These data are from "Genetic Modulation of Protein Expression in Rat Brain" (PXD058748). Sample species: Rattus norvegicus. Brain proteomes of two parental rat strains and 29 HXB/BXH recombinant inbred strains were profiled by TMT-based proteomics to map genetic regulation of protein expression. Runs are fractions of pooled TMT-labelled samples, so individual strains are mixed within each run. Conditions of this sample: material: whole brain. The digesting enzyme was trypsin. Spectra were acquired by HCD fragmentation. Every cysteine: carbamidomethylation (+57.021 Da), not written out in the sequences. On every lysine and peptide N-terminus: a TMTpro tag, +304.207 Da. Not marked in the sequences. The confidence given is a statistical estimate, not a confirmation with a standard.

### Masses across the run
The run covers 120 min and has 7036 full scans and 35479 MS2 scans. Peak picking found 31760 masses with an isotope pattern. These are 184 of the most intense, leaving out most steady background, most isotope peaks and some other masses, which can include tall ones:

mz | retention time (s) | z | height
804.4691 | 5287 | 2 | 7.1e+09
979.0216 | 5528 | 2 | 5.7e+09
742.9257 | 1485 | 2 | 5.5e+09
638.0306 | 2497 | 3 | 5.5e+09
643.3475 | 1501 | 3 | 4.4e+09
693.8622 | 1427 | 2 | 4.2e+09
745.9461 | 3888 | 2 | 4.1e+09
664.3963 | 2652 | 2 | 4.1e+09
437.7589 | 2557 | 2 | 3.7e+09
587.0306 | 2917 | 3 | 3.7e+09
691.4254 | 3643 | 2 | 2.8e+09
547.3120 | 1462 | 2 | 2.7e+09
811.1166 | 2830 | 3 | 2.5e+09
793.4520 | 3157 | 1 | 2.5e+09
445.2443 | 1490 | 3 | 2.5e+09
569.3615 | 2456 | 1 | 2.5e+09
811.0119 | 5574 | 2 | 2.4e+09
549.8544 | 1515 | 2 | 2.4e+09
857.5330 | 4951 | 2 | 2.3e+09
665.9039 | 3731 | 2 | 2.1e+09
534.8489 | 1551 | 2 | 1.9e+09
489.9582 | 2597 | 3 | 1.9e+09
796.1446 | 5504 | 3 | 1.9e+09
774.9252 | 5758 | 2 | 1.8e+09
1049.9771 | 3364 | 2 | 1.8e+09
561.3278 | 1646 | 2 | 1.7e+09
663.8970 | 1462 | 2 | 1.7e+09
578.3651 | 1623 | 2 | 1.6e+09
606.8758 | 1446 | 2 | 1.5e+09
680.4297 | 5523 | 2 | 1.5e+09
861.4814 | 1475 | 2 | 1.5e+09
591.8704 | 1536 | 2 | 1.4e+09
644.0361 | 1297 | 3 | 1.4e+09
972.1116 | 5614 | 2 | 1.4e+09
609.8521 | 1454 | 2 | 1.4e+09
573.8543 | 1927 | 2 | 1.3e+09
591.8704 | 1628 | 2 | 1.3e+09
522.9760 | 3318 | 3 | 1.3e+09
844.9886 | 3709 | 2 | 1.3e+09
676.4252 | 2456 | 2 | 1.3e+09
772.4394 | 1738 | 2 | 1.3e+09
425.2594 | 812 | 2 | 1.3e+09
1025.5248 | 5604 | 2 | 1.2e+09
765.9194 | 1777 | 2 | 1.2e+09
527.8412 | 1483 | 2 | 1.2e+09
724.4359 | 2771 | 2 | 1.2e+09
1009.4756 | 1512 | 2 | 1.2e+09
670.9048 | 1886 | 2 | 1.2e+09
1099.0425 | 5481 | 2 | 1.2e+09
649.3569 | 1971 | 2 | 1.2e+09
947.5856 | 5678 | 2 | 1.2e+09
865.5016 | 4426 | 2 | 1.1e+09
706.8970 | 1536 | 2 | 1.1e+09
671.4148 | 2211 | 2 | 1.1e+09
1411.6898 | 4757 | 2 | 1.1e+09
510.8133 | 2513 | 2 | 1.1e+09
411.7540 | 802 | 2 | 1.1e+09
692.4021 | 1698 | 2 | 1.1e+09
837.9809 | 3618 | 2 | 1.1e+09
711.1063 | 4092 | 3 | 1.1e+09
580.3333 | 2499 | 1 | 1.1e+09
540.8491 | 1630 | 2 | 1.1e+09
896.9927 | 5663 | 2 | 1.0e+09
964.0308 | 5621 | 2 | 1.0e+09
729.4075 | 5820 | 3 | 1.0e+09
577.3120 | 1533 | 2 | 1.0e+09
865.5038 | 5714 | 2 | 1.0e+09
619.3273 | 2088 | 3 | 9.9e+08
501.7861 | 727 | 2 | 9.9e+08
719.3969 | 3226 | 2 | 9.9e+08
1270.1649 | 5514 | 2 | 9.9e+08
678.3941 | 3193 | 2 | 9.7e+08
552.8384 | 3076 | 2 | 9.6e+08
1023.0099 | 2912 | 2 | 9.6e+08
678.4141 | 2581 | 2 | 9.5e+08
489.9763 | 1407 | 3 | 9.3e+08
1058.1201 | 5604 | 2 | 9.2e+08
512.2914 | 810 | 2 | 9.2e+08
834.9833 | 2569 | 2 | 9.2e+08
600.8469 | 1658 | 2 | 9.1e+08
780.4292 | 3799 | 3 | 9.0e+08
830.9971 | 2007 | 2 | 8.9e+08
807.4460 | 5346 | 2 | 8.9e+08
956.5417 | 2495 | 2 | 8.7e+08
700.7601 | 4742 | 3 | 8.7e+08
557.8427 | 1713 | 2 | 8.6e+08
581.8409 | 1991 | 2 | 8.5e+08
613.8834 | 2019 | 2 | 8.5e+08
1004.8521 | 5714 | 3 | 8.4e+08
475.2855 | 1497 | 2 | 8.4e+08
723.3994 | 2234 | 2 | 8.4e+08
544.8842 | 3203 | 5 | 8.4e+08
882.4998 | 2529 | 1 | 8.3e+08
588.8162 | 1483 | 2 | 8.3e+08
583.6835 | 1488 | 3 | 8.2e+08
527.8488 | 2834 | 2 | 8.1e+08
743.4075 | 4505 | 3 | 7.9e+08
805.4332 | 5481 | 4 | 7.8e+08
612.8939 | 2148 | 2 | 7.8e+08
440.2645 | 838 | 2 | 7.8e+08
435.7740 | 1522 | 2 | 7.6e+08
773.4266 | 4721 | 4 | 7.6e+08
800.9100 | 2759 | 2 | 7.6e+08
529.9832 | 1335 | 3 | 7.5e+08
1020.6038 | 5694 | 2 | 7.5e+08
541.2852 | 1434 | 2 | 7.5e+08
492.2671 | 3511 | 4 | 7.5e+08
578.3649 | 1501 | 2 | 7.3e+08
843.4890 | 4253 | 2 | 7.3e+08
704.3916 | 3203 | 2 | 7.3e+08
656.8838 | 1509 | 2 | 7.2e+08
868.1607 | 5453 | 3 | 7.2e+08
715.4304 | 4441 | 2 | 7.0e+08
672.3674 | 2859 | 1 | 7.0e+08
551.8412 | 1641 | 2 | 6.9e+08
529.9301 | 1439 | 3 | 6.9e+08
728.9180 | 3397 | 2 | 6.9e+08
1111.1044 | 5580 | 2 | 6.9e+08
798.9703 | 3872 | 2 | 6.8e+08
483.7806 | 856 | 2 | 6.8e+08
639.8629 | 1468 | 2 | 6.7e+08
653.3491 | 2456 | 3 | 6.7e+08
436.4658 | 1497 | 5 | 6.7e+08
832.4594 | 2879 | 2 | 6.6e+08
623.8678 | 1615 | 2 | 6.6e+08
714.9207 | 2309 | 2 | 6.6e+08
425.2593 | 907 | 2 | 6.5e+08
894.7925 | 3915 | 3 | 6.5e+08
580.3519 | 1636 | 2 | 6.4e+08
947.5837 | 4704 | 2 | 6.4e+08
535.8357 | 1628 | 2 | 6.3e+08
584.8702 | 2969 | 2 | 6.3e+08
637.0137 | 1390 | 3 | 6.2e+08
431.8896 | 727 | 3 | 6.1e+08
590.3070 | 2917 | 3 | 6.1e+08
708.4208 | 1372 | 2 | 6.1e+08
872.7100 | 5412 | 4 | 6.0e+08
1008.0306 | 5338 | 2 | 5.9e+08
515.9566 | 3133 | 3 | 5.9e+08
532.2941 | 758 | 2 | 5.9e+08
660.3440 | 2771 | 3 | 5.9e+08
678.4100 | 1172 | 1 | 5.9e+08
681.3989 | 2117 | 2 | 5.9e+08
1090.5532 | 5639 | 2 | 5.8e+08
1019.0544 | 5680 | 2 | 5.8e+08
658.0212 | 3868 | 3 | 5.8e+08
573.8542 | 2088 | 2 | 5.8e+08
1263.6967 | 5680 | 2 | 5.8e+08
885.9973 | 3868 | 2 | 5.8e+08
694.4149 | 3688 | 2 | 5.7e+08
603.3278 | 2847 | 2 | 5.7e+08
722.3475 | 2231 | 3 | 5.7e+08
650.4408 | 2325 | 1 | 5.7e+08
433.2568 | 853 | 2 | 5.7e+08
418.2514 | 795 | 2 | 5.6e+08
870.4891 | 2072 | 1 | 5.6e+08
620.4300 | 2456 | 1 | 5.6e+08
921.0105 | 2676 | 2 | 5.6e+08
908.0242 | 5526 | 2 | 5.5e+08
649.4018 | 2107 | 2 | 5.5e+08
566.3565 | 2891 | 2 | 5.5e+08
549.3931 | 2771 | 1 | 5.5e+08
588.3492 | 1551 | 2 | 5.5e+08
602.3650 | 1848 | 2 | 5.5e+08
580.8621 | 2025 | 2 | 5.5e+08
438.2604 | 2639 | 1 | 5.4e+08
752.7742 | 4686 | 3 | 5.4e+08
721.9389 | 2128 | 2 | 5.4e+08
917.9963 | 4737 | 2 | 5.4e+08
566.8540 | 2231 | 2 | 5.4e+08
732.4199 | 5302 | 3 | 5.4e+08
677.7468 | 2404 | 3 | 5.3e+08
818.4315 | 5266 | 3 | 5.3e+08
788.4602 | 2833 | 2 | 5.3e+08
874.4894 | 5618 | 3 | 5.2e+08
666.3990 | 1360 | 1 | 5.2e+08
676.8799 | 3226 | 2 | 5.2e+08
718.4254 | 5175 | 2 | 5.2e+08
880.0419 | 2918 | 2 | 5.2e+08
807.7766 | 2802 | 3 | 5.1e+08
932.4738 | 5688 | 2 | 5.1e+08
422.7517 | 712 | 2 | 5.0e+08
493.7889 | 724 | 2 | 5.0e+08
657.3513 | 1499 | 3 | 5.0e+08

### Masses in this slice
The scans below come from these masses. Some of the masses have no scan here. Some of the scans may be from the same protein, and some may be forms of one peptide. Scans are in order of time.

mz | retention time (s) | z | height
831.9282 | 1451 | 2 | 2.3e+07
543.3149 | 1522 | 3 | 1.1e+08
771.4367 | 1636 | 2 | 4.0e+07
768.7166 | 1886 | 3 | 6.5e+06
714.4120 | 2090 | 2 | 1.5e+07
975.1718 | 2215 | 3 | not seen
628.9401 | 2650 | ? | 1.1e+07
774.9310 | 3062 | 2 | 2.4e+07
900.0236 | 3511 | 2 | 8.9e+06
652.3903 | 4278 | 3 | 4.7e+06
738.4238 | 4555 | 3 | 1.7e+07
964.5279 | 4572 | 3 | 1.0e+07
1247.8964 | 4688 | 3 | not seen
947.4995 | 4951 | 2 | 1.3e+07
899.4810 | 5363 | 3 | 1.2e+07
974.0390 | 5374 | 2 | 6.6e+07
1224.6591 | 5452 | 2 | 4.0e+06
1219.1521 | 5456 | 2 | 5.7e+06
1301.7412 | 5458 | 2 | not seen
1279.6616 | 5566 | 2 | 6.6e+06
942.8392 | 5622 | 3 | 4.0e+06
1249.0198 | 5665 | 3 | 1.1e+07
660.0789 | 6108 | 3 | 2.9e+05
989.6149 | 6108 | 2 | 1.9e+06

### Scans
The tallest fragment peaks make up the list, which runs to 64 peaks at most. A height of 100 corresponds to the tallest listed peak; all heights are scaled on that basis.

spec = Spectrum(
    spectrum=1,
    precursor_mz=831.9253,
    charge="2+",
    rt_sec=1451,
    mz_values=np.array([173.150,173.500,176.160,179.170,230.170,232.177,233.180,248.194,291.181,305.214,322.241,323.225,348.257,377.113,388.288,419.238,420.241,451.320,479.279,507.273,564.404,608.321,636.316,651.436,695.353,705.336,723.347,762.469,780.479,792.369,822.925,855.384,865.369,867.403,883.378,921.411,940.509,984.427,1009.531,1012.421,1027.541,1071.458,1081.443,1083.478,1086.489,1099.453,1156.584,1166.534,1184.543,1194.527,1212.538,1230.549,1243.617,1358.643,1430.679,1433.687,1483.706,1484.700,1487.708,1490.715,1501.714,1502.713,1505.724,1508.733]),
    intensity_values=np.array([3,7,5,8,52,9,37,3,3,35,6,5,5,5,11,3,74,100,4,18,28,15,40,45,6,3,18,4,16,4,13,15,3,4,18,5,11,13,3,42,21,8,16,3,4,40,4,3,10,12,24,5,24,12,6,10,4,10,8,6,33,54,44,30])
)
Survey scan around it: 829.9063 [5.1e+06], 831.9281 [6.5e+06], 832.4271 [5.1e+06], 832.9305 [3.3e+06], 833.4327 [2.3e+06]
Assignments: {"y1": 451.320, "y2": 564.404, "y3": 651.436, "y4": 780.479, "y5": 940.509, "y6": 1027.541, "y7": 1156.584, "y8": 1243.617, "b1": 420.241, "b2": 507.273, "b3": 636.316, "b4": 723.347, "b5": 883.378, "b6": 1012.421, "b7": 1099.453, "b8": 1212.538, "y4-H2O": 762.469, "y6-H2O": 1009.531, "b4-H2O": 705.336, "b5-H2O": 865.369, "b7-H2O": 1081.443, "b8-H2O": 1194.527, "a2": 479.279, "a3": 608.321, "a4": 695.353, "a5": 855.384, "a6": 984.427, "a7": 1071.458, "a8": 1184.543, "precursor-H2O^2": 822.925, "internal ESC": 377.113, "tag ion": 305.214}
ID: DSESCESLK
Chance of being right: 0.99

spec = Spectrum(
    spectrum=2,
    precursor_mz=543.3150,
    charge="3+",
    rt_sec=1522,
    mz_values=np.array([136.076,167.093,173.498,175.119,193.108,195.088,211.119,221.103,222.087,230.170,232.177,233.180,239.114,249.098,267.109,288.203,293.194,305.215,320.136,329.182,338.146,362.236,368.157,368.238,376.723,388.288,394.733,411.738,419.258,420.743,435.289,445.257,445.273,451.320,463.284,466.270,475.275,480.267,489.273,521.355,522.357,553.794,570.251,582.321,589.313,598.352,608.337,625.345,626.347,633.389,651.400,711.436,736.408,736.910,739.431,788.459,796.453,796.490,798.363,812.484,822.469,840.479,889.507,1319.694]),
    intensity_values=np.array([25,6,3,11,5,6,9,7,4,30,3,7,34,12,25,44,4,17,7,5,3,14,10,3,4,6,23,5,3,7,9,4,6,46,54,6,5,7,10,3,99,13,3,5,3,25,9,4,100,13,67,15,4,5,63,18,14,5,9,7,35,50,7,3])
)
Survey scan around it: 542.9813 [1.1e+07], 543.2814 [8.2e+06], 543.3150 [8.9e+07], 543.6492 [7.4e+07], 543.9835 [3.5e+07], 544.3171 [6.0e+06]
Assignments: {"y1": 451.320, "y2": 522.357, "y3": 651.400, "y4": 788.459, "y4^2": 394.733, "y5": 889.507, "y5^2": 445.257, "b1": 362.236, "b2": 463.284, "b3": 626.347, "b4": 739.431, "b5": 840.479, "b6^2": 489.273, "b7^2": 553.794, "b8^2": 589.313, "y3-H2O": 633.389, "y8-NH3^2": 625.345, "b2-H2O": 445.273, "b3-H2O": 608.337, "b5-H2O": 822.469, "b6-H2O^2": 480.267, "a2": 435.289, "a3": 598.352, "a4": 711.436, "a5": 812.484, "internal TH-CO": 211.119, "internal TH-H2O": 221.103, "internal TH": 239.114, "internal HE-H2O": 249.098, "internal HE": 267.109, "internal HEA-H2O": 320.136, "internal HEA": 338.146, "internal THE": 368.157, "imm(Y)": 136.076, "tag ion": 305.215}
ID: GTYLTHEAK
Chance of being right: 0.99

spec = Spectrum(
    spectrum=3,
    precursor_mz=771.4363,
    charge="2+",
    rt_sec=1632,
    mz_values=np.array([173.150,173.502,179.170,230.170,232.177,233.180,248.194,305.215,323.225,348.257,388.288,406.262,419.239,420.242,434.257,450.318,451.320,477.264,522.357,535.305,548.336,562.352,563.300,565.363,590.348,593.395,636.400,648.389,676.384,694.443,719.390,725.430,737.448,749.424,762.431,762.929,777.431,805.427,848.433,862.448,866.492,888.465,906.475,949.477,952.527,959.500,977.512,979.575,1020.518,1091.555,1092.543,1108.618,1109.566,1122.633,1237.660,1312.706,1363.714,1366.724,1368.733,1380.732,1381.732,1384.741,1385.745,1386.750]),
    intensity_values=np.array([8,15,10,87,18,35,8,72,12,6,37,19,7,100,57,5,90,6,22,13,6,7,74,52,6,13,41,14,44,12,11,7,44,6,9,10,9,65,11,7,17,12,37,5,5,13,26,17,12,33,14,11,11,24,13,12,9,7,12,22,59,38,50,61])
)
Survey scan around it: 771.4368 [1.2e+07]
Assignments: {"y1": 451.320, "y2": 565.363, "y3": 636.400, "y4": 737.448, "y5": 866.492, "y6": 979.575, "y7": 1108.618, "b1": 434.257, "b2": 563.300, "b3": 676.384, "b4": 805.427, "b5": 906.475, "b6": 977.512, "b7": 1091.555, "y2-NH3": 548.336, "b5-H2O": 888.465, "b6-H2O": 959.500, "a1": 406.262, "a2": 535.305, "a3": 648.389, "a4": 777.431, "precursor-H2O^2": 762.431, "precursor-NH3^2": 762.929, "tag ion": 305.215}
ID: EELETANK
Chance of being right: 0.99

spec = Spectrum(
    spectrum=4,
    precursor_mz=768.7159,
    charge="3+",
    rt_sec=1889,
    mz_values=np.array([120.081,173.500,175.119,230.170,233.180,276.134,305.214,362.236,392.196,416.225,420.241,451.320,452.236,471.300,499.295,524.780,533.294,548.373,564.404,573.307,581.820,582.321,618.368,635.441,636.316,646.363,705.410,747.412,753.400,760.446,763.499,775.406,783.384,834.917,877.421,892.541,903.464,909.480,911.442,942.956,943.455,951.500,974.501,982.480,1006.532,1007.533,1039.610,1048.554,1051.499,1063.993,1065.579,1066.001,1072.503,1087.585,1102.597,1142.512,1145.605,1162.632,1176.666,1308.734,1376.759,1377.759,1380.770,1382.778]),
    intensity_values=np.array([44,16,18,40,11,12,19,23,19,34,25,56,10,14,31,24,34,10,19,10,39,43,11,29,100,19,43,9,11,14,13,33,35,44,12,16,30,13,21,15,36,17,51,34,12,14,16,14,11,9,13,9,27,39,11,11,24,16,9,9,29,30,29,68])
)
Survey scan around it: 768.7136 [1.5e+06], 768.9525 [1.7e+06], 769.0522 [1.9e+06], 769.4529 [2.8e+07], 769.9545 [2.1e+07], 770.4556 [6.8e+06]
Assignments: {"y1": 175.119, "y4": 416.225, "y10": 1065.579, "y10^2": 533.294, "y11": 1162.632, "y11^2": 581.820, "y15^2": 834.917, "y17^2": 942.956, "b1": 420.241, "b3": 636.316, "b4": 783.384, "b5": 911.442, "b6": 982.480, "b7": 1142.512, "y7-NH3": 753.400, "y9-NH3": 951.500, "y10-NH3": 1048.554, "y10-NH3^2": 524.780, "y11-NH3": 1145.605, "y11-NH3^2": 573.307, "imm(F)": 120.081, "tag ion": 305.214, "y11^2 M+1": 582.321}
ID: DTDFQACPPPTPTRPGSR
Chance of being right: 0.99

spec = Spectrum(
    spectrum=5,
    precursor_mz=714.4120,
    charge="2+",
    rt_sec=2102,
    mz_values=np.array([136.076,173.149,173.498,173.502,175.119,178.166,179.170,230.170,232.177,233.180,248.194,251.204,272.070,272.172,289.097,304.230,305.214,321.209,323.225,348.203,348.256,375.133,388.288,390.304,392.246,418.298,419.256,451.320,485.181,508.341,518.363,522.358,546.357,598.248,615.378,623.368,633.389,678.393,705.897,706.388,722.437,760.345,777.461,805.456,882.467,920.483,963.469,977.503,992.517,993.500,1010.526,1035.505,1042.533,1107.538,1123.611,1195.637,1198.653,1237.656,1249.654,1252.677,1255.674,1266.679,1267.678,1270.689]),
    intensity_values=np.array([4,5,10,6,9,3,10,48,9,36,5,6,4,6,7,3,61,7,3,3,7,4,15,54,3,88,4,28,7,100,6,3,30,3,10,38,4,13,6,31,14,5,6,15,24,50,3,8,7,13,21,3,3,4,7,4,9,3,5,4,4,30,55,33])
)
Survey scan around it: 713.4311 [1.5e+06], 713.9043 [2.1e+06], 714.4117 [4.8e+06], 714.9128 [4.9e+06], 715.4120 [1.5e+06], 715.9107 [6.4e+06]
Assignments: {"y1": 451.320, "y2": 508.341, "y3": 623.368, "y4": 722.437, "y5": 882.467, "y6": 1010.526, "b1": 418.298, "b2": 546.357, "b3": 706.388, "b4": 805.456, "b5": 920.483, "b6": 977.503, "y6-H2O": 992.517, "y6-NH3": 993.500, "a1": 390.304, "a2": 518.363, "a3": 678.393, "a4": 777.461, "precursor-NH3^2": 705.897, "internal QC": 289.097, "internal CVD": 375.133, "tag ion": 305.214}
ID: IQCVDGK
Chance of being right: 0.99

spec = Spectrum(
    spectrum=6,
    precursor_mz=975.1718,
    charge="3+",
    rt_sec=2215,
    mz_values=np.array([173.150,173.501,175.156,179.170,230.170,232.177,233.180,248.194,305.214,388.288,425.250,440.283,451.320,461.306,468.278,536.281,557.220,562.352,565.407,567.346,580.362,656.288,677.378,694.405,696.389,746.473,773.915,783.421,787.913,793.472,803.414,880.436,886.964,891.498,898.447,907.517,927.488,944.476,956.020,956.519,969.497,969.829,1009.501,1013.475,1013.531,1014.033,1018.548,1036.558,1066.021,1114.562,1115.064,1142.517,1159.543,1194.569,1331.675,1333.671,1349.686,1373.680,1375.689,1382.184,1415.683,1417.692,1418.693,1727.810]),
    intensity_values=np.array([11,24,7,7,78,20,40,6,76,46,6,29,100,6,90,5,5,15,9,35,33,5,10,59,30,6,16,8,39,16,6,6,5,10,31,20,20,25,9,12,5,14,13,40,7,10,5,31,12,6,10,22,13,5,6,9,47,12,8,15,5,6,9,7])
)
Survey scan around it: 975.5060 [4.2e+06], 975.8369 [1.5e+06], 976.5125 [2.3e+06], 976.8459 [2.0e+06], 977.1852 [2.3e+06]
Assignments: {"y1": 451.320, "y2": 580.362, "y3": 694.405, "y4": 793.472, "y5": 907.517, "y6": 1036.558, "y9": 1349.686, "y10^2": 891.498, "y11^2": 956.020, "y12^2": 1013.531, "y14^2": 1114.562, "b1": 468.278, "b2": 567.346, "b3": 696.389, "b4": 783.421, "b5": 898.447, "b6": 1013.475, "b7": 1142.517, "b8^2": 787.913, "b10^2": 886.964, "b11^2": 944.476, "b13^2": 1066.021, "y2-H2O": 562.352, "y3-NH3": 677.378, "y6-H2O": 1018.548, "y9-H2O": 1331.675, "b5-H2O": 880.436, "a1": 440.283, "precursor-NH3^3": 969.497, "internal PTDEN": 557.220, "internal PTDENV": 656.288, "tag ion": 305.214, "y11^2 M+1": 956.519, "precursor-NH3^3 M+1": 969.829, "y12^2 M+1": 1014.033, "y14^2 M+1": 1115.064}
ID: YVESDDEKPTDENVNEK
Chance of being right: 0.99

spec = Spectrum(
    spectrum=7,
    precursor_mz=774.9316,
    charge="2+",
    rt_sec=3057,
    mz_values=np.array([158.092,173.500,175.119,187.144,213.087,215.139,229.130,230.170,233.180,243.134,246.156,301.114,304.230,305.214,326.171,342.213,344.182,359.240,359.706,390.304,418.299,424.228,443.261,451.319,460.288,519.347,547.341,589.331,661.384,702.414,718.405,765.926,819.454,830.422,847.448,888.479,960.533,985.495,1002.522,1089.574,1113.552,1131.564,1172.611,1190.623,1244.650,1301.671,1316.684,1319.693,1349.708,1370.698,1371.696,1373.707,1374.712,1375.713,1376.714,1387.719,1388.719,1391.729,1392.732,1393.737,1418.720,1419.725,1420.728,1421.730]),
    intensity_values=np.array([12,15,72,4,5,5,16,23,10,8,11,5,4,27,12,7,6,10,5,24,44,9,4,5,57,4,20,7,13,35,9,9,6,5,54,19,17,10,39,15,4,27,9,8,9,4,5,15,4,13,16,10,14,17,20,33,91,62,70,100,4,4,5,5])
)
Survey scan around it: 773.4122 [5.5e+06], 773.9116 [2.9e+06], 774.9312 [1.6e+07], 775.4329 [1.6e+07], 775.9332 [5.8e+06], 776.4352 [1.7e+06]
Assignments: {"y1": 175.119, "y2": 246.156, "y3": 359.240, "y4": 460.288, "y5": 589.331, "y6": 702.414, "y8": 888.479, "y9": 1002.522, "y10": 1131.564, "b1": 418.299, "b2": 547.341, "b3": 661.384, "b4": 718.405, "b5": 847.448, "b6": 960.533, "b7": 1089.574, "b8": 1190.623, "y1-NH3": 158.092, "y2-NH3": 229.130, "y3-NH3": 342.213, "y4-NH3": 443.261, "y9-NH3": 985.495, "y10-H2O": 1113.552, "b5-NH3": 830.422, "b8-H2O": 1172.611, "a1": 390.304, "a2": 519.347, "a5": 819.454, "precursor-H2O^2": 765.926, "internal TI-CO": 187.144, "internal TI": 215.139, "internal EI": 243.134, "internal ENG": 301.114, "internal IET-H2O": 326.171, "internal IET": 344.182, "tag ion": 305.214}
ID: LENGEIETIAR
Chance of being right: 0.99

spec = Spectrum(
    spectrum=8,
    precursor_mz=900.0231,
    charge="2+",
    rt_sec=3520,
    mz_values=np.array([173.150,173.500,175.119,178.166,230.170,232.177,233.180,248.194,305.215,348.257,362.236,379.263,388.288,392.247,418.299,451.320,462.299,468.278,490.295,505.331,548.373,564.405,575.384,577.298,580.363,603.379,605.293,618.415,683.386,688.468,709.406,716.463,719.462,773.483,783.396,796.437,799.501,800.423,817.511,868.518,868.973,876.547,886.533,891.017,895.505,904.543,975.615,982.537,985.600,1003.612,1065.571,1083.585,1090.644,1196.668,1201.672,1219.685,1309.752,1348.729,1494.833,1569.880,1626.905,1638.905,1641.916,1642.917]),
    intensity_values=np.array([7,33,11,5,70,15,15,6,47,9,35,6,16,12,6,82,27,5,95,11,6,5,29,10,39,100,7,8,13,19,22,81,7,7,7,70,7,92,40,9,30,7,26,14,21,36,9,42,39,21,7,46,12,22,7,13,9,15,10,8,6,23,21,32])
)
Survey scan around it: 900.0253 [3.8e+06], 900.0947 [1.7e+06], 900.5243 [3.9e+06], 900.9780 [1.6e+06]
Assignments: {"y1": 451.320, "y2": 580.363, "y3": 709.406, "y4": 796.437, "y5": 895.505, "y6": 982.537, "y7": 1083.585, "y8": 1196.668, "y9": 1309.752, "b1": 362.236, "b2": 490.295, "b3": 603.379, "b4": 716.463, "b5": 817.511, "b6": 904.543, "b7": 1003.612, "b8": 1090.644, "b9": 1219.685, "b10": 1348.729, "y7-H2O": 1065.571, "b5-H2O": 799.501, "b6-H2O": 886.533, "b7-H2O": 985.600, "b9-H2O": 1201.672, "a2": 462.299, "a3": 575.384, "a4": 688.468, "a6": 876.547, "a7": 975.615, "precursor-H2O^2": 891.017, "tag ion": 305.215}
ID: GQLLTSVSEEK
Chance of being right: 0.99

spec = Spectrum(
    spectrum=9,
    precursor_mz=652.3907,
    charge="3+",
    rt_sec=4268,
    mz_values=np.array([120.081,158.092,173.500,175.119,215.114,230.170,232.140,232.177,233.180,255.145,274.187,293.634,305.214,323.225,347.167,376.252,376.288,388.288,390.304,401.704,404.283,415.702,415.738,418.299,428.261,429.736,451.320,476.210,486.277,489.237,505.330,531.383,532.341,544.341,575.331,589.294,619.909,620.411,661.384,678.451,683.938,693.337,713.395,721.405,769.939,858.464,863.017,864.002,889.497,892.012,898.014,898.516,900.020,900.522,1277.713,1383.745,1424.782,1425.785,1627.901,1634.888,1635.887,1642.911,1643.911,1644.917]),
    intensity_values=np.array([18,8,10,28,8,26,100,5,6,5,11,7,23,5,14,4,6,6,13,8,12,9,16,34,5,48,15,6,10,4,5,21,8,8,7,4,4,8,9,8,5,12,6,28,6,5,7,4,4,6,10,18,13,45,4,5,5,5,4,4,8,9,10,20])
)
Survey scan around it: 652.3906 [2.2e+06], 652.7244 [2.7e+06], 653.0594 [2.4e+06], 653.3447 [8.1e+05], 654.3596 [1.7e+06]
Assignments: {"y1": 175.119, "y2": 232.140, "y3": 347.167, "y4": 476.210, "y5": 589.294, "y7^2": 575.331, "y9": 1277.713, "y10": 1424.782, "b1": 418.299, "b2": 531.383, "b3": 678.451, "b6^2": 619.909, "b7^2": 683.938, "y1-NH3": 158.092, "y2-NH3": 215.114, "a1": 390.304, "imm(F)": 120.081, "tag ion": 305.214, "y10 M+1": 1425.785}
ID: LIFAGKQLEDGR
Chance of being right: 0.99

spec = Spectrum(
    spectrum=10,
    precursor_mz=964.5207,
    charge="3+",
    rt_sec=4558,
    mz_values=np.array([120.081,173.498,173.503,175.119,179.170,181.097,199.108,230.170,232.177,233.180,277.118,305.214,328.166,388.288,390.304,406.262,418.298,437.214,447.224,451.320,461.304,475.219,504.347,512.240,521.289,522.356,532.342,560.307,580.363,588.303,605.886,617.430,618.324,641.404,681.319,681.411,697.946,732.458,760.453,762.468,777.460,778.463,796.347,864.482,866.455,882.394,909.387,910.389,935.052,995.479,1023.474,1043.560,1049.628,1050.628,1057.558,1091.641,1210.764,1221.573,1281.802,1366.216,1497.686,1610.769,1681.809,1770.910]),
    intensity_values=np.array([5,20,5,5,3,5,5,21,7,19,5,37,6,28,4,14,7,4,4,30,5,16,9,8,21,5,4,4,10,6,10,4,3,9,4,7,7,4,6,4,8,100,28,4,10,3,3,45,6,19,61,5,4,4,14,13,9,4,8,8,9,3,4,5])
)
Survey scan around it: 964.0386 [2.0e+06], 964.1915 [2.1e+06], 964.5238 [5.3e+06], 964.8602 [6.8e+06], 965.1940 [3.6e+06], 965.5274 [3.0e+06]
Assignments: {"y1": 451.320, "y2": 580.363, "y3": 681.411, "y4": 778.463, "y5": 1210.764, "y5^2": 605.886, "y6": 1281.802, "y6^2": 641.404, "y7^2": 697.946, "y8^2": 762.468, "y11^2": 935.052, "b1": 406.262, "b2": 521.289, "b3": 681.319, "b4": 796.347, "b5": 910.389, "b6": 1023.474, "b8": 1221.573, "b10": 1497.686, "b11": 1610.769, "b12": 1681.809, "b13^2": 1057.558, "y4-H2O": 760.453, "a5": 882.394, "a6": 995.479, "internal PT-H2O": 181.097, "internal PT": 199.108, "internal FE": 277.118, "internal PTFE": 475.219, "internal AK": 504.347, "internal PTFEI": 588.303, "internal IAK": 617.430, "imm(F)": 120.081, "tag ion": 305.214}
ID: TDCDNLPTFEIAKPTEK
Chance of being right: 0.90

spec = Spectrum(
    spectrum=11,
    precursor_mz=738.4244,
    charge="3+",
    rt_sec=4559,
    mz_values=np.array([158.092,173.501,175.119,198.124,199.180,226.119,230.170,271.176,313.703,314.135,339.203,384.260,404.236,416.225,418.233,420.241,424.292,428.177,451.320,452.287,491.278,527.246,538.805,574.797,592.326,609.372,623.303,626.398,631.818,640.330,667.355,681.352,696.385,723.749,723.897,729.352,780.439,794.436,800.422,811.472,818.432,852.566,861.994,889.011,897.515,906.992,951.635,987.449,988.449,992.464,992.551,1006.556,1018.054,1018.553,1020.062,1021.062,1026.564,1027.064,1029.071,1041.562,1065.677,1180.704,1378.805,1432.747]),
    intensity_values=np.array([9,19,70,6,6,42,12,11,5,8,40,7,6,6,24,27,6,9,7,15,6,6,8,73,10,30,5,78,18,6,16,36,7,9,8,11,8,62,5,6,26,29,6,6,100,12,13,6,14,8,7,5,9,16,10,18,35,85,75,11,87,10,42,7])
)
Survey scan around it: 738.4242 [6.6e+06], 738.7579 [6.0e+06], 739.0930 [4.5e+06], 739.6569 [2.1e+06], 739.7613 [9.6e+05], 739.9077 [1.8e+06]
Assignments: {"y1": 175.119, "y5": 626.398, "y5^2": 313.703, "y7": 852.566, "y8": 951.635, "y9": 1065.677, "y10": 1180.704, "y12": 1378.805, "y14^2": 811.472, "y15^2": 861.994, "y16^2": 897.515, "b1": 420.241, "b2": 491.278, "b3": 592.326, "b5^2": 418.233, "b8^2": 574.797, "b9^2": 631.818, "b10^2": 681.352, "b12^2": 794.436, "b14^2": 906.992, "y1-NH3": 158.092, "y2-NH3": 271.176, "y3-NH3": 384.260, "y5-NH3": 609.372, "b5-NH3": 818.432, "b9-NH3^2": 623.303, "internal PQ-CO": 198.124, "internal PQ": 226.119, "internal PTD": 314.135, "internal IPQ": 339.203, "internal ATSR": 416.225, "internal PTDN": 428.177, "internal LIPQ": 452.287, "internal PTDNV": 527.246, "internal PTDNVL": 640.330}
ID: DATSRPTDNVLIPQLIR
Chance of being right: 0.99

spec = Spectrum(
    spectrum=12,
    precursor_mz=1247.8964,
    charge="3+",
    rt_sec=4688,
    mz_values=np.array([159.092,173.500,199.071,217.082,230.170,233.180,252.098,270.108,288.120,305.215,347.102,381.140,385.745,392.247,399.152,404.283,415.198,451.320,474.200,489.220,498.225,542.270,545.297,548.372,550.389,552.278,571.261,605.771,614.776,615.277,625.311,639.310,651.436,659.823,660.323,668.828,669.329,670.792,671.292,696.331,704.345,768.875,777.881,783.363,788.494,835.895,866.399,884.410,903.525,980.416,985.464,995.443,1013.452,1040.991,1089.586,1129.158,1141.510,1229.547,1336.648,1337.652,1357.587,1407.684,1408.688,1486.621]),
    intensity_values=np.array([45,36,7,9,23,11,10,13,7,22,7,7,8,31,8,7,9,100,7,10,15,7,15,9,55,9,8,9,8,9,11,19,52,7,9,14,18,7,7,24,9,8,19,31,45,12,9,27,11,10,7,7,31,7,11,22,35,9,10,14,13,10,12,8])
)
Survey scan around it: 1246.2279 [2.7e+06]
Assignments: {"y1": 451.320, "y2": 550.389, "y3": 651.436, "y4": 788.494, "y5": 903.525, "y7": 1089.586, "y7^2": 545.297, "y8^2": 625.311, "y9": 1336.648, "y9^2": 668.828, "y10": 1407.684, "y10^2": 704.345, "y11^2": 777.881, "b1": 392.247, "b2": 552.278, "b3": 639.310, "b4": 696.331, "b5": 783.363, "b6": 884.410, "b7": 1013.452, "b8": 1141.510, "b10": 1357.587, "b11": 1486.621, "y4-H2O^2": 385.745, "y9-H2O^2": 659.823, "y11-H2O^2": 768.875, "y15-NH3^2": 1040.991, "b6-H2O": 866.399, "b7-H2O": 995.443, "a7": 985.464, "internal SE-H2O": 199.071, "internal SE": 217.082, "internal EGT-H2O": 270.108, "internal EGT": 288.120, "internal CGE": 347.102, "internal WLD": 415.198, "internal GTEW": 474.200, "imm(W)": 159.092, "tag ion": 305.215, "y9-H2O^2 M+1": 660.323, "y9^2 M+1": 669.329, "y9 M+1": 1337.652, "y10 M+1": 1408.688}
ID: SCSGSTEQSEEGTEWLDFASCGEDHTVK
Chance of being right: 0.99

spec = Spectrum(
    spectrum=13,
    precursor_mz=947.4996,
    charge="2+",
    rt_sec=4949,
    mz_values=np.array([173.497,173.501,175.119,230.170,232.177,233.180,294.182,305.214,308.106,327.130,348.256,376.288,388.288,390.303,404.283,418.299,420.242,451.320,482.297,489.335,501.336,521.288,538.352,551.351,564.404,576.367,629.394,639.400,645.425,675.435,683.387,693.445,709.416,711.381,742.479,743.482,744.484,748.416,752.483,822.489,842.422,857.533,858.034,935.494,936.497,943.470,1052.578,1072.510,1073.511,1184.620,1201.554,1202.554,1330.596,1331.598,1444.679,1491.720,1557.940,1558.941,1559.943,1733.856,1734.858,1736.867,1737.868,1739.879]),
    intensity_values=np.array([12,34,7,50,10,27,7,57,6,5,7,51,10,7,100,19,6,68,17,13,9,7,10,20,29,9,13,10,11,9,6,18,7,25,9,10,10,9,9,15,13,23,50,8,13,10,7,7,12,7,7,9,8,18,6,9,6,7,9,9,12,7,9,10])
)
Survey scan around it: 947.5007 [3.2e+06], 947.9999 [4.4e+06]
Assignments: {"y1": 451.320, "y2": 564.404, "y3": 693.445, "y4": 822.489, "y6": 1052.578, "b1": 404.283, "b2": 551.351, "b3": 711.381, "b4": 842.422, "b5": 943.470, "b6": 1072.510, "b7": 1201.554, "b8": 1330.596, "y3-H2O": 675.435, "a1": 376.288, "a3": 683.387, "tag ion": 305.214, "b7 M+1": 1202.554}
ID: VFCMTEEELK
Chance of being right: 0.99

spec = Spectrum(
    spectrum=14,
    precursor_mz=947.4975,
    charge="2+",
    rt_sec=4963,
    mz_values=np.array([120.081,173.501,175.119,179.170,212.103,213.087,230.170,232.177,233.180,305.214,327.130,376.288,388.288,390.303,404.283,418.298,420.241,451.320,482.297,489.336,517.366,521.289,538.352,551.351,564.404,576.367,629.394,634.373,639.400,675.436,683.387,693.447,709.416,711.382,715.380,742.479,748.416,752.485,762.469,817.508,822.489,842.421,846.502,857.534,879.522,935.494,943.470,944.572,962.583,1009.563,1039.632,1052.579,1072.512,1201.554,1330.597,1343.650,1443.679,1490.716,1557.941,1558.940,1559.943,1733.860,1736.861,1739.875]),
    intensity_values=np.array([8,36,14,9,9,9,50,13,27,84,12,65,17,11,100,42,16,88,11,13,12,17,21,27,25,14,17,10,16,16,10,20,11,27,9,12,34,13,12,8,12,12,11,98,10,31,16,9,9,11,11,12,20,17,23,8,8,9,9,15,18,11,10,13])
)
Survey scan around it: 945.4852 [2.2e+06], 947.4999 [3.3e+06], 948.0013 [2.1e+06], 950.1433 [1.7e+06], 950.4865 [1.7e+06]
Same precursor as scan 13 and at about the same time. The peaks in common include that scan's b6, b7, b8, y1, y2, y3, y4 and y6.
Assignments: {"y1": 451.320, "y2": 564.404, "y3": 693.447, "y4": 822.489, "y6": 1052.579, "y8": 1343.650, "y9": 1490.716, "b1": 404.283, "b2": 551.351, "b3": 711.382, "b4": 842.421, "b5": 943.470, "b6": 1072.512, "b7": 1201.554, "b8": 1330.597, "b9": 1443.679, "y3-H2O": 675.436, "a1": 376.288, "a3": 683.387, "imm(F)": 120.081, "tag ion": 305.214}
ID: VFCMTEEELK
Chance of being right: 0.99

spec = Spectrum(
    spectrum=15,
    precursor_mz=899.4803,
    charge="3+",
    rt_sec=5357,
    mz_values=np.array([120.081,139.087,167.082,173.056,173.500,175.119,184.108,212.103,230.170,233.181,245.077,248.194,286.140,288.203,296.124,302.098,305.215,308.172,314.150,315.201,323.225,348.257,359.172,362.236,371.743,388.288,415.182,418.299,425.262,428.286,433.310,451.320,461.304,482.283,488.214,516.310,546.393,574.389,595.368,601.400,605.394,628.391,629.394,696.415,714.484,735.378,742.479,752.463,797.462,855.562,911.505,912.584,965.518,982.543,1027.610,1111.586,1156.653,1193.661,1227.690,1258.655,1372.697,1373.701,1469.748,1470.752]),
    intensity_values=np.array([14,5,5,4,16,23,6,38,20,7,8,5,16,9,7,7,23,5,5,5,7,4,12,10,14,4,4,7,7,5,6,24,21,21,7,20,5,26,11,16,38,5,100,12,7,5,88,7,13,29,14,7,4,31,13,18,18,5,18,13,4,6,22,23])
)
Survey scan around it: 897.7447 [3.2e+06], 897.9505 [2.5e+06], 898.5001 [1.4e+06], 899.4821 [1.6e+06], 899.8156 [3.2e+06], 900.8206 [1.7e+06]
Assignments: {"y1": 175.119, "y2": 288.203, "y3": 425.262, "y4": 482.283, "y5": 595.368, "y6": 696.415, "y7": 797.462, "y8": 911.505, "y9": 982.543, "y10": 1111.586, "y11": 1258.655, "y12": 1372.697, "y13": 1469.748, "y13^2": 735.378, "b3": 516.310, "b4": 629.394, "b5": 742.479, "b6": 855.562, "b7": 912.584, "b8": 1027.610, "b9": 1156.653, "b10": 1227.690, "y9-NH3": 965.518, "a4": 601.400, "a5": 714.484, "internal GD": 173.056, "internal PN-CO": 184.108, "internal PN": 212.103, "internal DE": 245.077, "internal LGD": 286.140, "internal GDE": 302.098, "internal IGH": 308.172, "internal PNF": 359.172, "internal LGDE": 415.182, "internal PNFE": 488.214, "imm(F)": 120.081, "tag ion": 305.215, "y12 M+1": 1373.701, "y13 M+1": 1470.752}
ID: PGGLLLGDEAPNFEANTTIGHIR
Chance of being right: 0.99

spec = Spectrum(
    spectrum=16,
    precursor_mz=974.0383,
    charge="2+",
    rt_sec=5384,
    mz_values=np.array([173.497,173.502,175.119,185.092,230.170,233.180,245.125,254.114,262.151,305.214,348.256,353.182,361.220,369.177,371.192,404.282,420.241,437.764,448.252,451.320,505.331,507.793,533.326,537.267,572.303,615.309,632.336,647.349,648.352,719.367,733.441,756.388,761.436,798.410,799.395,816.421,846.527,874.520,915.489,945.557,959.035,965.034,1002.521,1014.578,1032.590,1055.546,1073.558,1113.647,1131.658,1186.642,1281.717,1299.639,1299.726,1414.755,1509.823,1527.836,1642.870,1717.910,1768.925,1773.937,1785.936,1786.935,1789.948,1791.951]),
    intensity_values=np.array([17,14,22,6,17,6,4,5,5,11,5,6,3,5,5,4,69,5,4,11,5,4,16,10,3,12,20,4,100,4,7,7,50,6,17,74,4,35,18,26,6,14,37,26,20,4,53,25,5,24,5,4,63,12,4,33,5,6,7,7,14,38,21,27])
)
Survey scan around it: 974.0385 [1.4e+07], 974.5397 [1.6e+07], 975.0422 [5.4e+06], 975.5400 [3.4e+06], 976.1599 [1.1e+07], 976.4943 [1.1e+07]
Assignments: {"y1": 175.119, "y2": 262.151, "y3": 361.220, "y4": 448.252, "y6": 632.336, "y7": 719.367, "y8": 816.421, "y9": 915.489, "y10": 1002.521, "y11": 1073.558, "y12": 1186.642, "y13": 1299.726, "y14": 1414.755, "y15": 1527.836, "b1": 420.241, "b2": 533.326, "b3": 648.352, "b4": 761.436, "b5": 874.520, "b6": 945.557, "b7": 1032.590, "b8": 1131.658, "y2-NH3": 245.125, "y6-NH3": 615.309, "y8-H2O": 798.410, "y8-NH3": 799.395, "y11-H2O": 1055.546, "y13-H2O": 1281.717, "y15-H2O": 1509.823, "b7-H2O": 1014.578, "b8-H2O": 1113.647, "a2": 505.331, "a4": 733.441, "a5": 846.527, "precursor-H2O^2": 965.034, "internal PS": 185.092, "internal PSPS": 369.177, "internal SVPS": 371.192, "tag ion": 305.214}
ID: DLDLLASVPSPSSVSR
Chance of being right: 0.99

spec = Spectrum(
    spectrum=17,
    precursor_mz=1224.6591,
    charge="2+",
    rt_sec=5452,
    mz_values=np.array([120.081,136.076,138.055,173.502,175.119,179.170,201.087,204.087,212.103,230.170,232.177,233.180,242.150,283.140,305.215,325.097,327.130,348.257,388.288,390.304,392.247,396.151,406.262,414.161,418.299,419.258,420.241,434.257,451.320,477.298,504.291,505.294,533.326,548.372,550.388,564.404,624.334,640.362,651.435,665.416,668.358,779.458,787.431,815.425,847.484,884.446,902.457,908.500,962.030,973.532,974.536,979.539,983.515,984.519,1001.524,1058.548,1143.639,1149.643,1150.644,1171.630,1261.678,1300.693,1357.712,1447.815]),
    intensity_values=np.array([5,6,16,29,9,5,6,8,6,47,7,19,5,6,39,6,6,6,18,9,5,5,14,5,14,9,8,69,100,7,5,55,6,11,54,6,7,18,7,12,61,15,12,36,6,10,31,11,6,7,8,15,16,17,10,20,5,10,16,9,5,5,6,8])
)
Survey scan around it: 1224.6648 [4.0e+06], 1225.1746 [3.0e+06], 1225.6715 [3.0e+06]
Assignments: {"y1": 451.320, "y2": 550.388, "y3": 665.416, "y4": 779.458, "y5": 908.500, "y6": 979.539, "y8": 1149.643, "y11": 1447.815, "b1": 434.257, "b2": 505.294, "b3": 668.358, "b4": 815.425, "b5": 902.457, "b6": 1001.524, "b7": 1058.548, "b8": 1171.630, "b5-H2O": 884.446, "b6-H2O": 983.515, "a1": 406.262, "a2": 477.298, "a3": 640.362, "a4": 787.431, "a6": 973.532, "a8": 1143.639, "internal AE": 201.087, "internal LQ": 242.150, "imm(F)": 120.081, "imm(Y)": 136.076, "tag ion": 305.215, "a6 M+1": 974.536, "b6-H2O M+1": 984.519}
ID: EAYFSVGLQGIAENDVK
Chance of being right: 0.90

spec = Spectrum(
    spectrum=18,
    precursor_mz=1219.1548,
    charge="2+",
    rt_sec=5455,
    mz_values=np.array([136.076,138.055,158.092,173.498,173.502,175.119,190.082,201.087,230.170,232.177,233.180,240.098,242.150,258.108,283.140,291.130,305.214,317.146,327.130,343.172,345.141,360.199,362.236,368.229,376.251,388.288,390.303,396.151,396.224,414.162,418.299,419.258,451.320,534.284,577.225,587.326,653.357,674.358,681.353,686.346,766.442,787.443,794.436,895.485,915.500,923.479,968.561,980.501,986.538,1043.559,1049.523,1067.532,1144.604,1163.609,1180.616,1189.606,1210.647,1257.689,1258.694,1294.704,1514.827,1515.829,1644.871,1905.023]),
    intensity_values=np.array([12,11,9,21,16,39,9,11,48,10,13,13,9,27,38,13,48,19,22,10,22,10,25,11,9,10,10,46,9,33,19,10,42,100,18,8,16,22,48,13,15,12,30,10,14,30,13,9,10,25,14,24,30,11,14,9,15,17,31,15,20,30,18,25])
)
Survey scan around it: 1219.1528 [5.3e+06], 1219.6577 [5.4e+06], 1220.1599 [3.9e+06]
Assignments: {"y1": 175.119, "y3": 360.199, "y5": 587.326, "y6": 674.358, "y7": 787.443, "y8": 915.500, "y9": 986.538, "y10": 1043.559, "y11": 1144.604, "y12": 1257.689, "y15": 1514.827, "b1": 362.236, "b2": 419.258, "b3": 534.284, "b4": 681.353, "b5": 794.436, "b6": 923.479, "b7": 980.501, "b8": 1067.532, "b9": 1180.616, "y1-NH3": 158.092, "y3-NH3": 343.172, "b8-H2O": 1049.523, "a4": 653.357, "a5": 766.442, "a6": 895.485, "precursor-NH3^2": 1210.647, "internal QL": 242.150, "tag ion": 305.214, "y15 M+1": 1515.829}
ID: GGDFLEGSIITGAQLSQVNAR
Chance of being right: 0.99

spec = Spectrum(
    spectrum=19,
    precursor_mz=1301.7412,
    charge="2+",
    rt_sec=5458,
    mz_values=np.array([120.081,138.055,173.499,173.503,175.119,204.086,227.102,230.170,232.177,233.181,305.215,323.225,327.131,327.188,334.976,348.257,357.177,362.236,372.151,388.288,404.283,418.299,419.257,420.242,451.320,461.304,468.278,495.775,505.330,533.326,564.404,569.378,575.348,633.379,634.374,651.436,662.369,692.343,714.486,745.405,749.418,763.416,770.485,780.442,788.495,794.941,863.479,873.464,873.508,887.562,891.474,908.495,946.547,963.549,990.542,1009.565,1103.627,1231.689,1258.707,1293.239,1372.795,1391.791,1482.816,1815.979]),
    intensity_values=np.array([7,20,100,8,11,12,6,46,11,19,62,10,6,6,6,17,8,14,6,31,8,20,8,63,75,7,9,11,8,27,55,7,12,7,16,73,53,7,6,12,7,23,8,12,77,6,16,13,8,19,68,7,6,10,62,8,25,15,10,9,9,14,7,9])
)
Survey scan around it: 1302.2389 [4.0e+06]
Assignments: {"y1": 451.320, "y2": 564.404, "y3": 651.436, "y4": 788.495, "y5": 887.562, "y8": 1258.707, "b1": 420.242, "b2": 533.326, "b3": 662.369, "b4": 763.416, "b5": 891.474, "b6": 990.542, "b7": 1103.627, "b8": 1231.689, "y4-H2O": 770.485, "y10-NH3": 1482.816, "b4-H2O": 745.405, "b5-H2O": 873.464, "a2": 505.330, "a3": 634.374, "a5": 863.479, "internal LNE": 357.177, "internal NEQ": 372.151, "tag ion": 305.215}
ID: DLETQVIQLNEQVHSLK
Chance of being right: 0.99

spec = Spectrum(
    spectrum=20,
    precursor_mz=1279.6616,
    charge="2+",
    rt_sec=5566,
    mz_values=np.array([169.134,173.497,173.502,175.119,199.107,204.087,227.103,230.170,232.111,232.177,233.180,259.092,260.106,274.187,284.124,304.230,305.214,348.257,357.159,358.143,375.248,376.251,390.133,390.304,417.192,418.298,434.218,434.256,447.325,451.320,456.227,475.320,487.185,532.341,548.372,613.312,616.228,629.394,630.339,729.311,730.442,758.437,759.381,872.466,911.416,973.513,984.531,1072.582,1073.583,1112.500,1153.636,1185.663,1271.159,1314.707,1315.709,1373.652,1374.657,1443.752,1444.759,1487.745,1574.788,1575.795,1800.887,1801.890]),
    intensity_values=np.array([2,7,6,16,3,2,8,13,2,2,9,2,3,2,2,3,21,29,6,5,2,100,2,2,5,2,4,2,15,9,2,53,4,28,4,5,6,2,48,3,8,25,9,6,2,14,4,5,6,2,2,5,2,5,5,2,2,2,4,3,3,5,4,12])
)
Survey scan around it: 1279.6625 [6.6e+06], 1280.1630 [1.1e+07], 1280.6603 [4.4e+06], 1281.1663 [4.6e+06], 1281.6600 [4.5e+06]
Assignments: {"y1": 175.119, "y2": 274.187, "y3": 434.218, "y5": 630.339, "y6": 759.381, "y7": 872.466, "y8": 973.513, "y9": 1072.582, "y10": 1185.663, "y11": 1314.707, "y12": 1443.752, "y13": 1574.788, "y15": 1800.887, "b1": 376.251, "b2": 475.320, "b3": 532.341, "b4": 629.394, "b5": 758.437, "b7": 984.531, "b10": 1373.652, "y3-NH3": 417.192, "y5-NH3": 613.312, "a1": 348.257, "a2": 447.325, "a5": 730.442, "precursor-NH3^2": 1271.159, "internal PE-CO": 199.107, "internal PE": 227.103, "internal VC-CO": 232.111, "internal EE": 259.092, "internal VC": 260.106, "internal GPE": 284.124, "internal PVC": 357.159, "internal PEM": 358.143, "internal EME": 390.133, "internal PVCV": 456.227, "internal EPEM": 487.185, "internal PEMEE": 616.228, "internal PEMEEL": 729.311, "tag ion": 305.214, "y9 M+1": 1073.583, "y11 M+1": 1315.709, "b10 M+1": 1374.657, "y13 M+1": 1575.795}
ID: AVGPEPEMEELVTIEPVCVR
Chance of being right: 0.99

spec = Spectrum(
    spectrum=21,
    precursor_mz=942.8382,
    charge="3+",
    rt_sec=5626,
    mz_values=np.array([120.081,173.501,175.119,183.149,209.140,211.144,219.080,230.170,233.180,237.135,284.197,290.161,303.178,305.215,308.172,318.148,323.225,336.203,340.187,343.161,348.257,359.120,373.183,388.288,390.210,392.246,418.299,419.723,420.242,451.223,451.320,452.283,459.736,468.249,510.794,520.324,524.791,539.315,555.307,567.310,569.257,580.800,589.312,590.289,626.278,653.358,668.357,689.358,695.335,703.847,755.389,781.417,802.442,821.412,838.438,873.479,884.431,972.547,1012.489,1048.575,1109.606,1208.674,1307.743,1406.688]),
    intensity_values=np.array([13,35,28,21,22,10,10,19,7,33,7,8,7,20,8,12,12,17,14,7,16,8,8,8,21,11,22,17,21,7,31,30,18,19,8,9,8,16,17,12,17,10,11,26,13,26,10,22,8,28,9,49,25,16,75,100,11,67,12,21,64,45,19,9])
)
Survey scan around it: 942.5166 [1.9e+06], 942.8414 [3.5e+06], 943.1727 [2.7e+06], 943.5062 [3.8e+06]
Assignments: {"y1": 175.119, "y2": 303.178, "y3": 390.210, "y5": 590.289, "y6": 689.358, "y7": 802.442, "y8": 873.479, "y9": 972.547, "y10": 1109.606, "y10^2": 555.307, "y11": 1208.674, "y12": 1307.743, "b1": 452.283, "b2": 539.315, "b3": 653.358, "b4": 781.417, "b5": 838.438, "b7": 1048.575, "b10": 1406.688, "y3-NH3": 373.183, "b5-NH3": 821.412, "internal PL-CO": 183.149, "internal VH-CO": 209.140, "internal PL": 211.144, "internal VH": 237.135, "internal VAL": 284.197, "internal HVA": 308.172, "internal VVH": 336.203, "internal PLE": 340.187, "internal NDL": 343.161, "internal END": 359.120, "internal PLEND": 569.257, "imm(F)": 120.081, "tag ion": 305.215}
ID: FSNQGPLENDLVVHVALVAESQR
Chance of being right: 0.99

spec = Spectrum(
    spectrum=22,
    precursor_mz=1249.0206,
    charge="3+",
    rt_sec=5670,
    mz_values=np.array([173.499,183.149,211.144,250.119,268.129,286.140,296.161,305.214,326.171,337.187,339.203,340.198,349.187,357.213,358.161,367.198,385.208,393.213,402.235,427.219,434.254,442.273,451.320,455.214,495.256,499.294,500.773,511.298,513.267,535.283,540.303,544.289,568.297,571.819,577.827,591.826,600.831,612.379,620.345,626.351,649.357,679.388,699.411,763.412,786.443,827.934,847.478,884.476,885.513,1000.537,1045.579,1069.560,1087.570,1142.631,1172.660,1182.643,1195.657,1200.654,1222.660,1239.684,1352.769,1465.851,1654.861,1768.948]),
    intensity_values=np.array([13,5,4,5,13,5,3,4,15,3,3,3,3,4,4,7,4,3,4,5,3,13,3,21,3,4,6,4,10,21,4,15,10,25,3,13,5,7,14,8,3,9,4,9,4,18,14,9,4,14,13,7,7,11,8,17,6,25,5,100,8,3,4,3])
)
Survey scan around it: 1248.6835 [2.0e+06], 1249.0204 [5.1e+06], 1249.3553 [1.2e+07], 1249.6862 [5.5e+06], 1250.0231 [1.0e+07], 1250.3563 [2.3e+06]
Assignments: {"y5": 511.298, "y7": 679.388, "y7^2": 340.198, "y9": 847.478, "y11": 1045.579, "y12": 1142.631, "y12^2": 571.819, "y13": 1239.684, "y13^2": 620.345, "y14": 1352.769, "y15": 1465.851, "b1": 442.273, "b2": 499.294, "b3": 612.379, "b4": 699.411, "b5": 786.443, "b6": 885.513, "b7": 1000.537, "b7^2": 500.773, "b8": 1087.570, "b8^2": 544.289, "b9": 1200.654, "b9^2": 600.831, "b10^2": 649.357, "b12^2": 763.412, "b13": 1654.861, "b13^2": 827.934, "b14^2": 884.476, "y13-NH3": 1222.660, "b6-H2O^2": 434.254, "b8-H2O": 1069.560, "b8-H2O^2": 535.283, "b9-H2O": 1182.643, "b9-H2O^2": 591.826, "a9": 1172.660, "internal LP-CO": 183.149, "internal LP": 211.144, "internal PST-H2O": 268.129, "internal PST": 286.140, "internal PPT": 296.161, "internal PLD": 326.171, "internal PAPA": 337.187, "internal LDE": 358.161, "internal PTPA": 367.198, "internal PSTV": 385.208, "internal PPPT": 393.213, "internal ELPS": 427.219, "internal PLDE": 455.214, "internal PSTVQ": 513.267, "internal PLDEL": 568.297, "internal PSTVQL": 626.351, "tag ion": 305.214}
ID: HGLSSVDSLPLDELPSTVQLLPPPTPAPAPAPAR
Chance of being right: 0.99

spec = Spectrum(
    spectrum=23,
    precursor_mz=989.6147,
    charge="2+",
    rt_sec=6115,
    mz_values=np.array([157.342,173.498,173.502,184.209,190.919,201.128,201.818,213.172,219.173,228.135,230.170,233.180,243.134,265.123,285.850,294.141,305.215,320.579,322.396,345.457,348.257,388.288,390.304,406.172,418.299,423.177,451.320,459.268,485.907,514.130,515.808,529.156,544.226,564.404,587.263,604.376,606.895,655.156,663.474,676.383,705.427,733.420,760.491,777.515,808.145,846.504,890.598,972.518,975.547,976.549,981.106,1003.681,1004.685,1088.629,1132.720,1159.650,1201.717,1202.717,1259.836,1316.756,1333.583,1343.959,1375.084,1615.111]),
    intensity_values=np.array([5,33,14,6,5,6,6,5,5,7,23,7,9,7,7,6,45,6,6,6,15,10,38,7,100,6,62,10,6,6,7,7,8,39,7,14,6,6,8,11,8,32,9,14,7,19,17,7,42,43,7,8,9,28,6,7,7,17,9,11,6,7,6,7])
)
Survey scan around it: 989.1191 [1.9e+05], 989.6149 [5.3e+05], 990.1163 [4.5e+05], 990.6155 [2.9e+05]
Assignments: {"y1": 451.320, "y2": 564.404, "y3": 663.474, "y4": 777.515, "y5": 890.598, "y6": 1003.681, "y7": 1132.720, "b1": 418.299, "b2": 604.376, "b3": 733.420, "b4": 846.504, "b5": 975.547, "b6": 1088.629, "b7": 1201.717, "y4-NH3": 760.491, "a1": 390.304, "a3": 705.427, "precursor-NH3^2": 981.106, "internal IN": 228.135, "internal EL": 243.134, "tag ion": 305.215, "b5 M+1": 976.549, "y6 M+1": 1004.685}
ID: IWELELINVLK
Chance of being right: 0.99

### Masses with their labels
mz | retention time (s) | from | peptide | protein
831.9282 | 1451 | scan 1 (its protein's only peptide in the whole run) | DSESCESLK | Plppr4 (rests on one peptide)
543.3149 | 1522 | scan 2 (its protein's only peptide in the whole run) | GTYLTHEAK | Cadm3 (rests on one peptide)
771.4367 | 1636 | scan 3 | EELETANK | Top2b
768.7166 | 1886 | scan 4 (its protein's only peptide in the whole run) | DTDFQACPPPTPTRPGSR | Rtn4rl2 (rests on one peptide)
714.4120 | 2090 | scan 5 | IQCVDGK | Cfh
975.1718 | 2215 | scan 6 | YVESDDEKPTDENVNEK | Atrx
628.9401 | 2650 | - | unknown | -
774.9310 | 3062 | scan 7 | LENGEIETIAR | RCG37450, isoform CRA_a (A6KHF3)
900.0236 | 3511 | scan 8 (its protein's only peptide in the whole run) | GQLLTSVSEEK | Pdyn (rests on one peptide)
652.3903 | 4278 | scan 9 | LIFAGKQLEDGR | Rps27a (or a close relative)
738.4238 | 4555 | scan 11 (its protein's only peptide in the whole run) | DATSRPTDNVLIPQLIR | Sec63 (rests on one peptide)
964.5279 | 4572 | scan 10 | TDCDNLPTFEIAKPTEK | Cfh
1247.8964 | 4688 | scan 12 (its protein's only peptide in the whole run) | SCSGSTEQSEEGTEWLDFASCGEDHTVK | Elp2 (rests on one peptide)
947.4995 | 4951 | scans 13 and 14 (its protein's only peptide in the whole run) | VFCMTEEELK | Setd3 (rests on one peptide)
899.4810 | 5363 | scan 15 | PGGLLLGDEAPNFEANTTIGHIR | Prdx6
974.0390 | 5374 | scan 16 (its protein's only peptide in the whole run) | DLDLLASVPSPSSVSR | Smap2 (rests on one peptide)
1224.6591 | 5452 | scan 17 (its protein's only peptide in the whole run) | EAYFSVGLQGIAENDVK | Pitrm1 (rests on one peptide)
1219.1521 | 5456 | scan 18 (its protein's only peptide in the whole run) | GGDFLEGSIITGAQLSQVNAR | Acox1 (rests on one peptide)
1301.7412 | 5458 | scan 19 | DLETQVIQLNEQVHSLK | Mapre2
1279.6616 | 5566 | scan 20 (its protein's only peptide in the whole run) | AVGPEPEMEELVTIEPVCVR | Ddhd1 (rests on one peptide)
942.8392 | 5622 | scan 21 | FSNQGPLENDLVVHVALVAESQR | Phkb
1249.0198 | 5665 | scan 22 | HGLSSVDSLPLDELPSTVQLLPPPTPAPAPAPAR | Prrt3
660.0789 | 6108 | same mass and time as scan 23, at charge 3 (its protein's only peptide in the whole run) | IWELELINVLK | Anks1b (rests on one peptide)
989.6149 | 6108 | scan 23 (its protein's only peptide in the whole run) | IWELELINVLK | Anks1b (rests on one peptide)

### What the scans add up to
- Scans 5 and 10: 2 peptides of Complement factor H (Cfh, Q91YB6). These scans cover residues 670-676 and 993-1009 of its 1236 residues.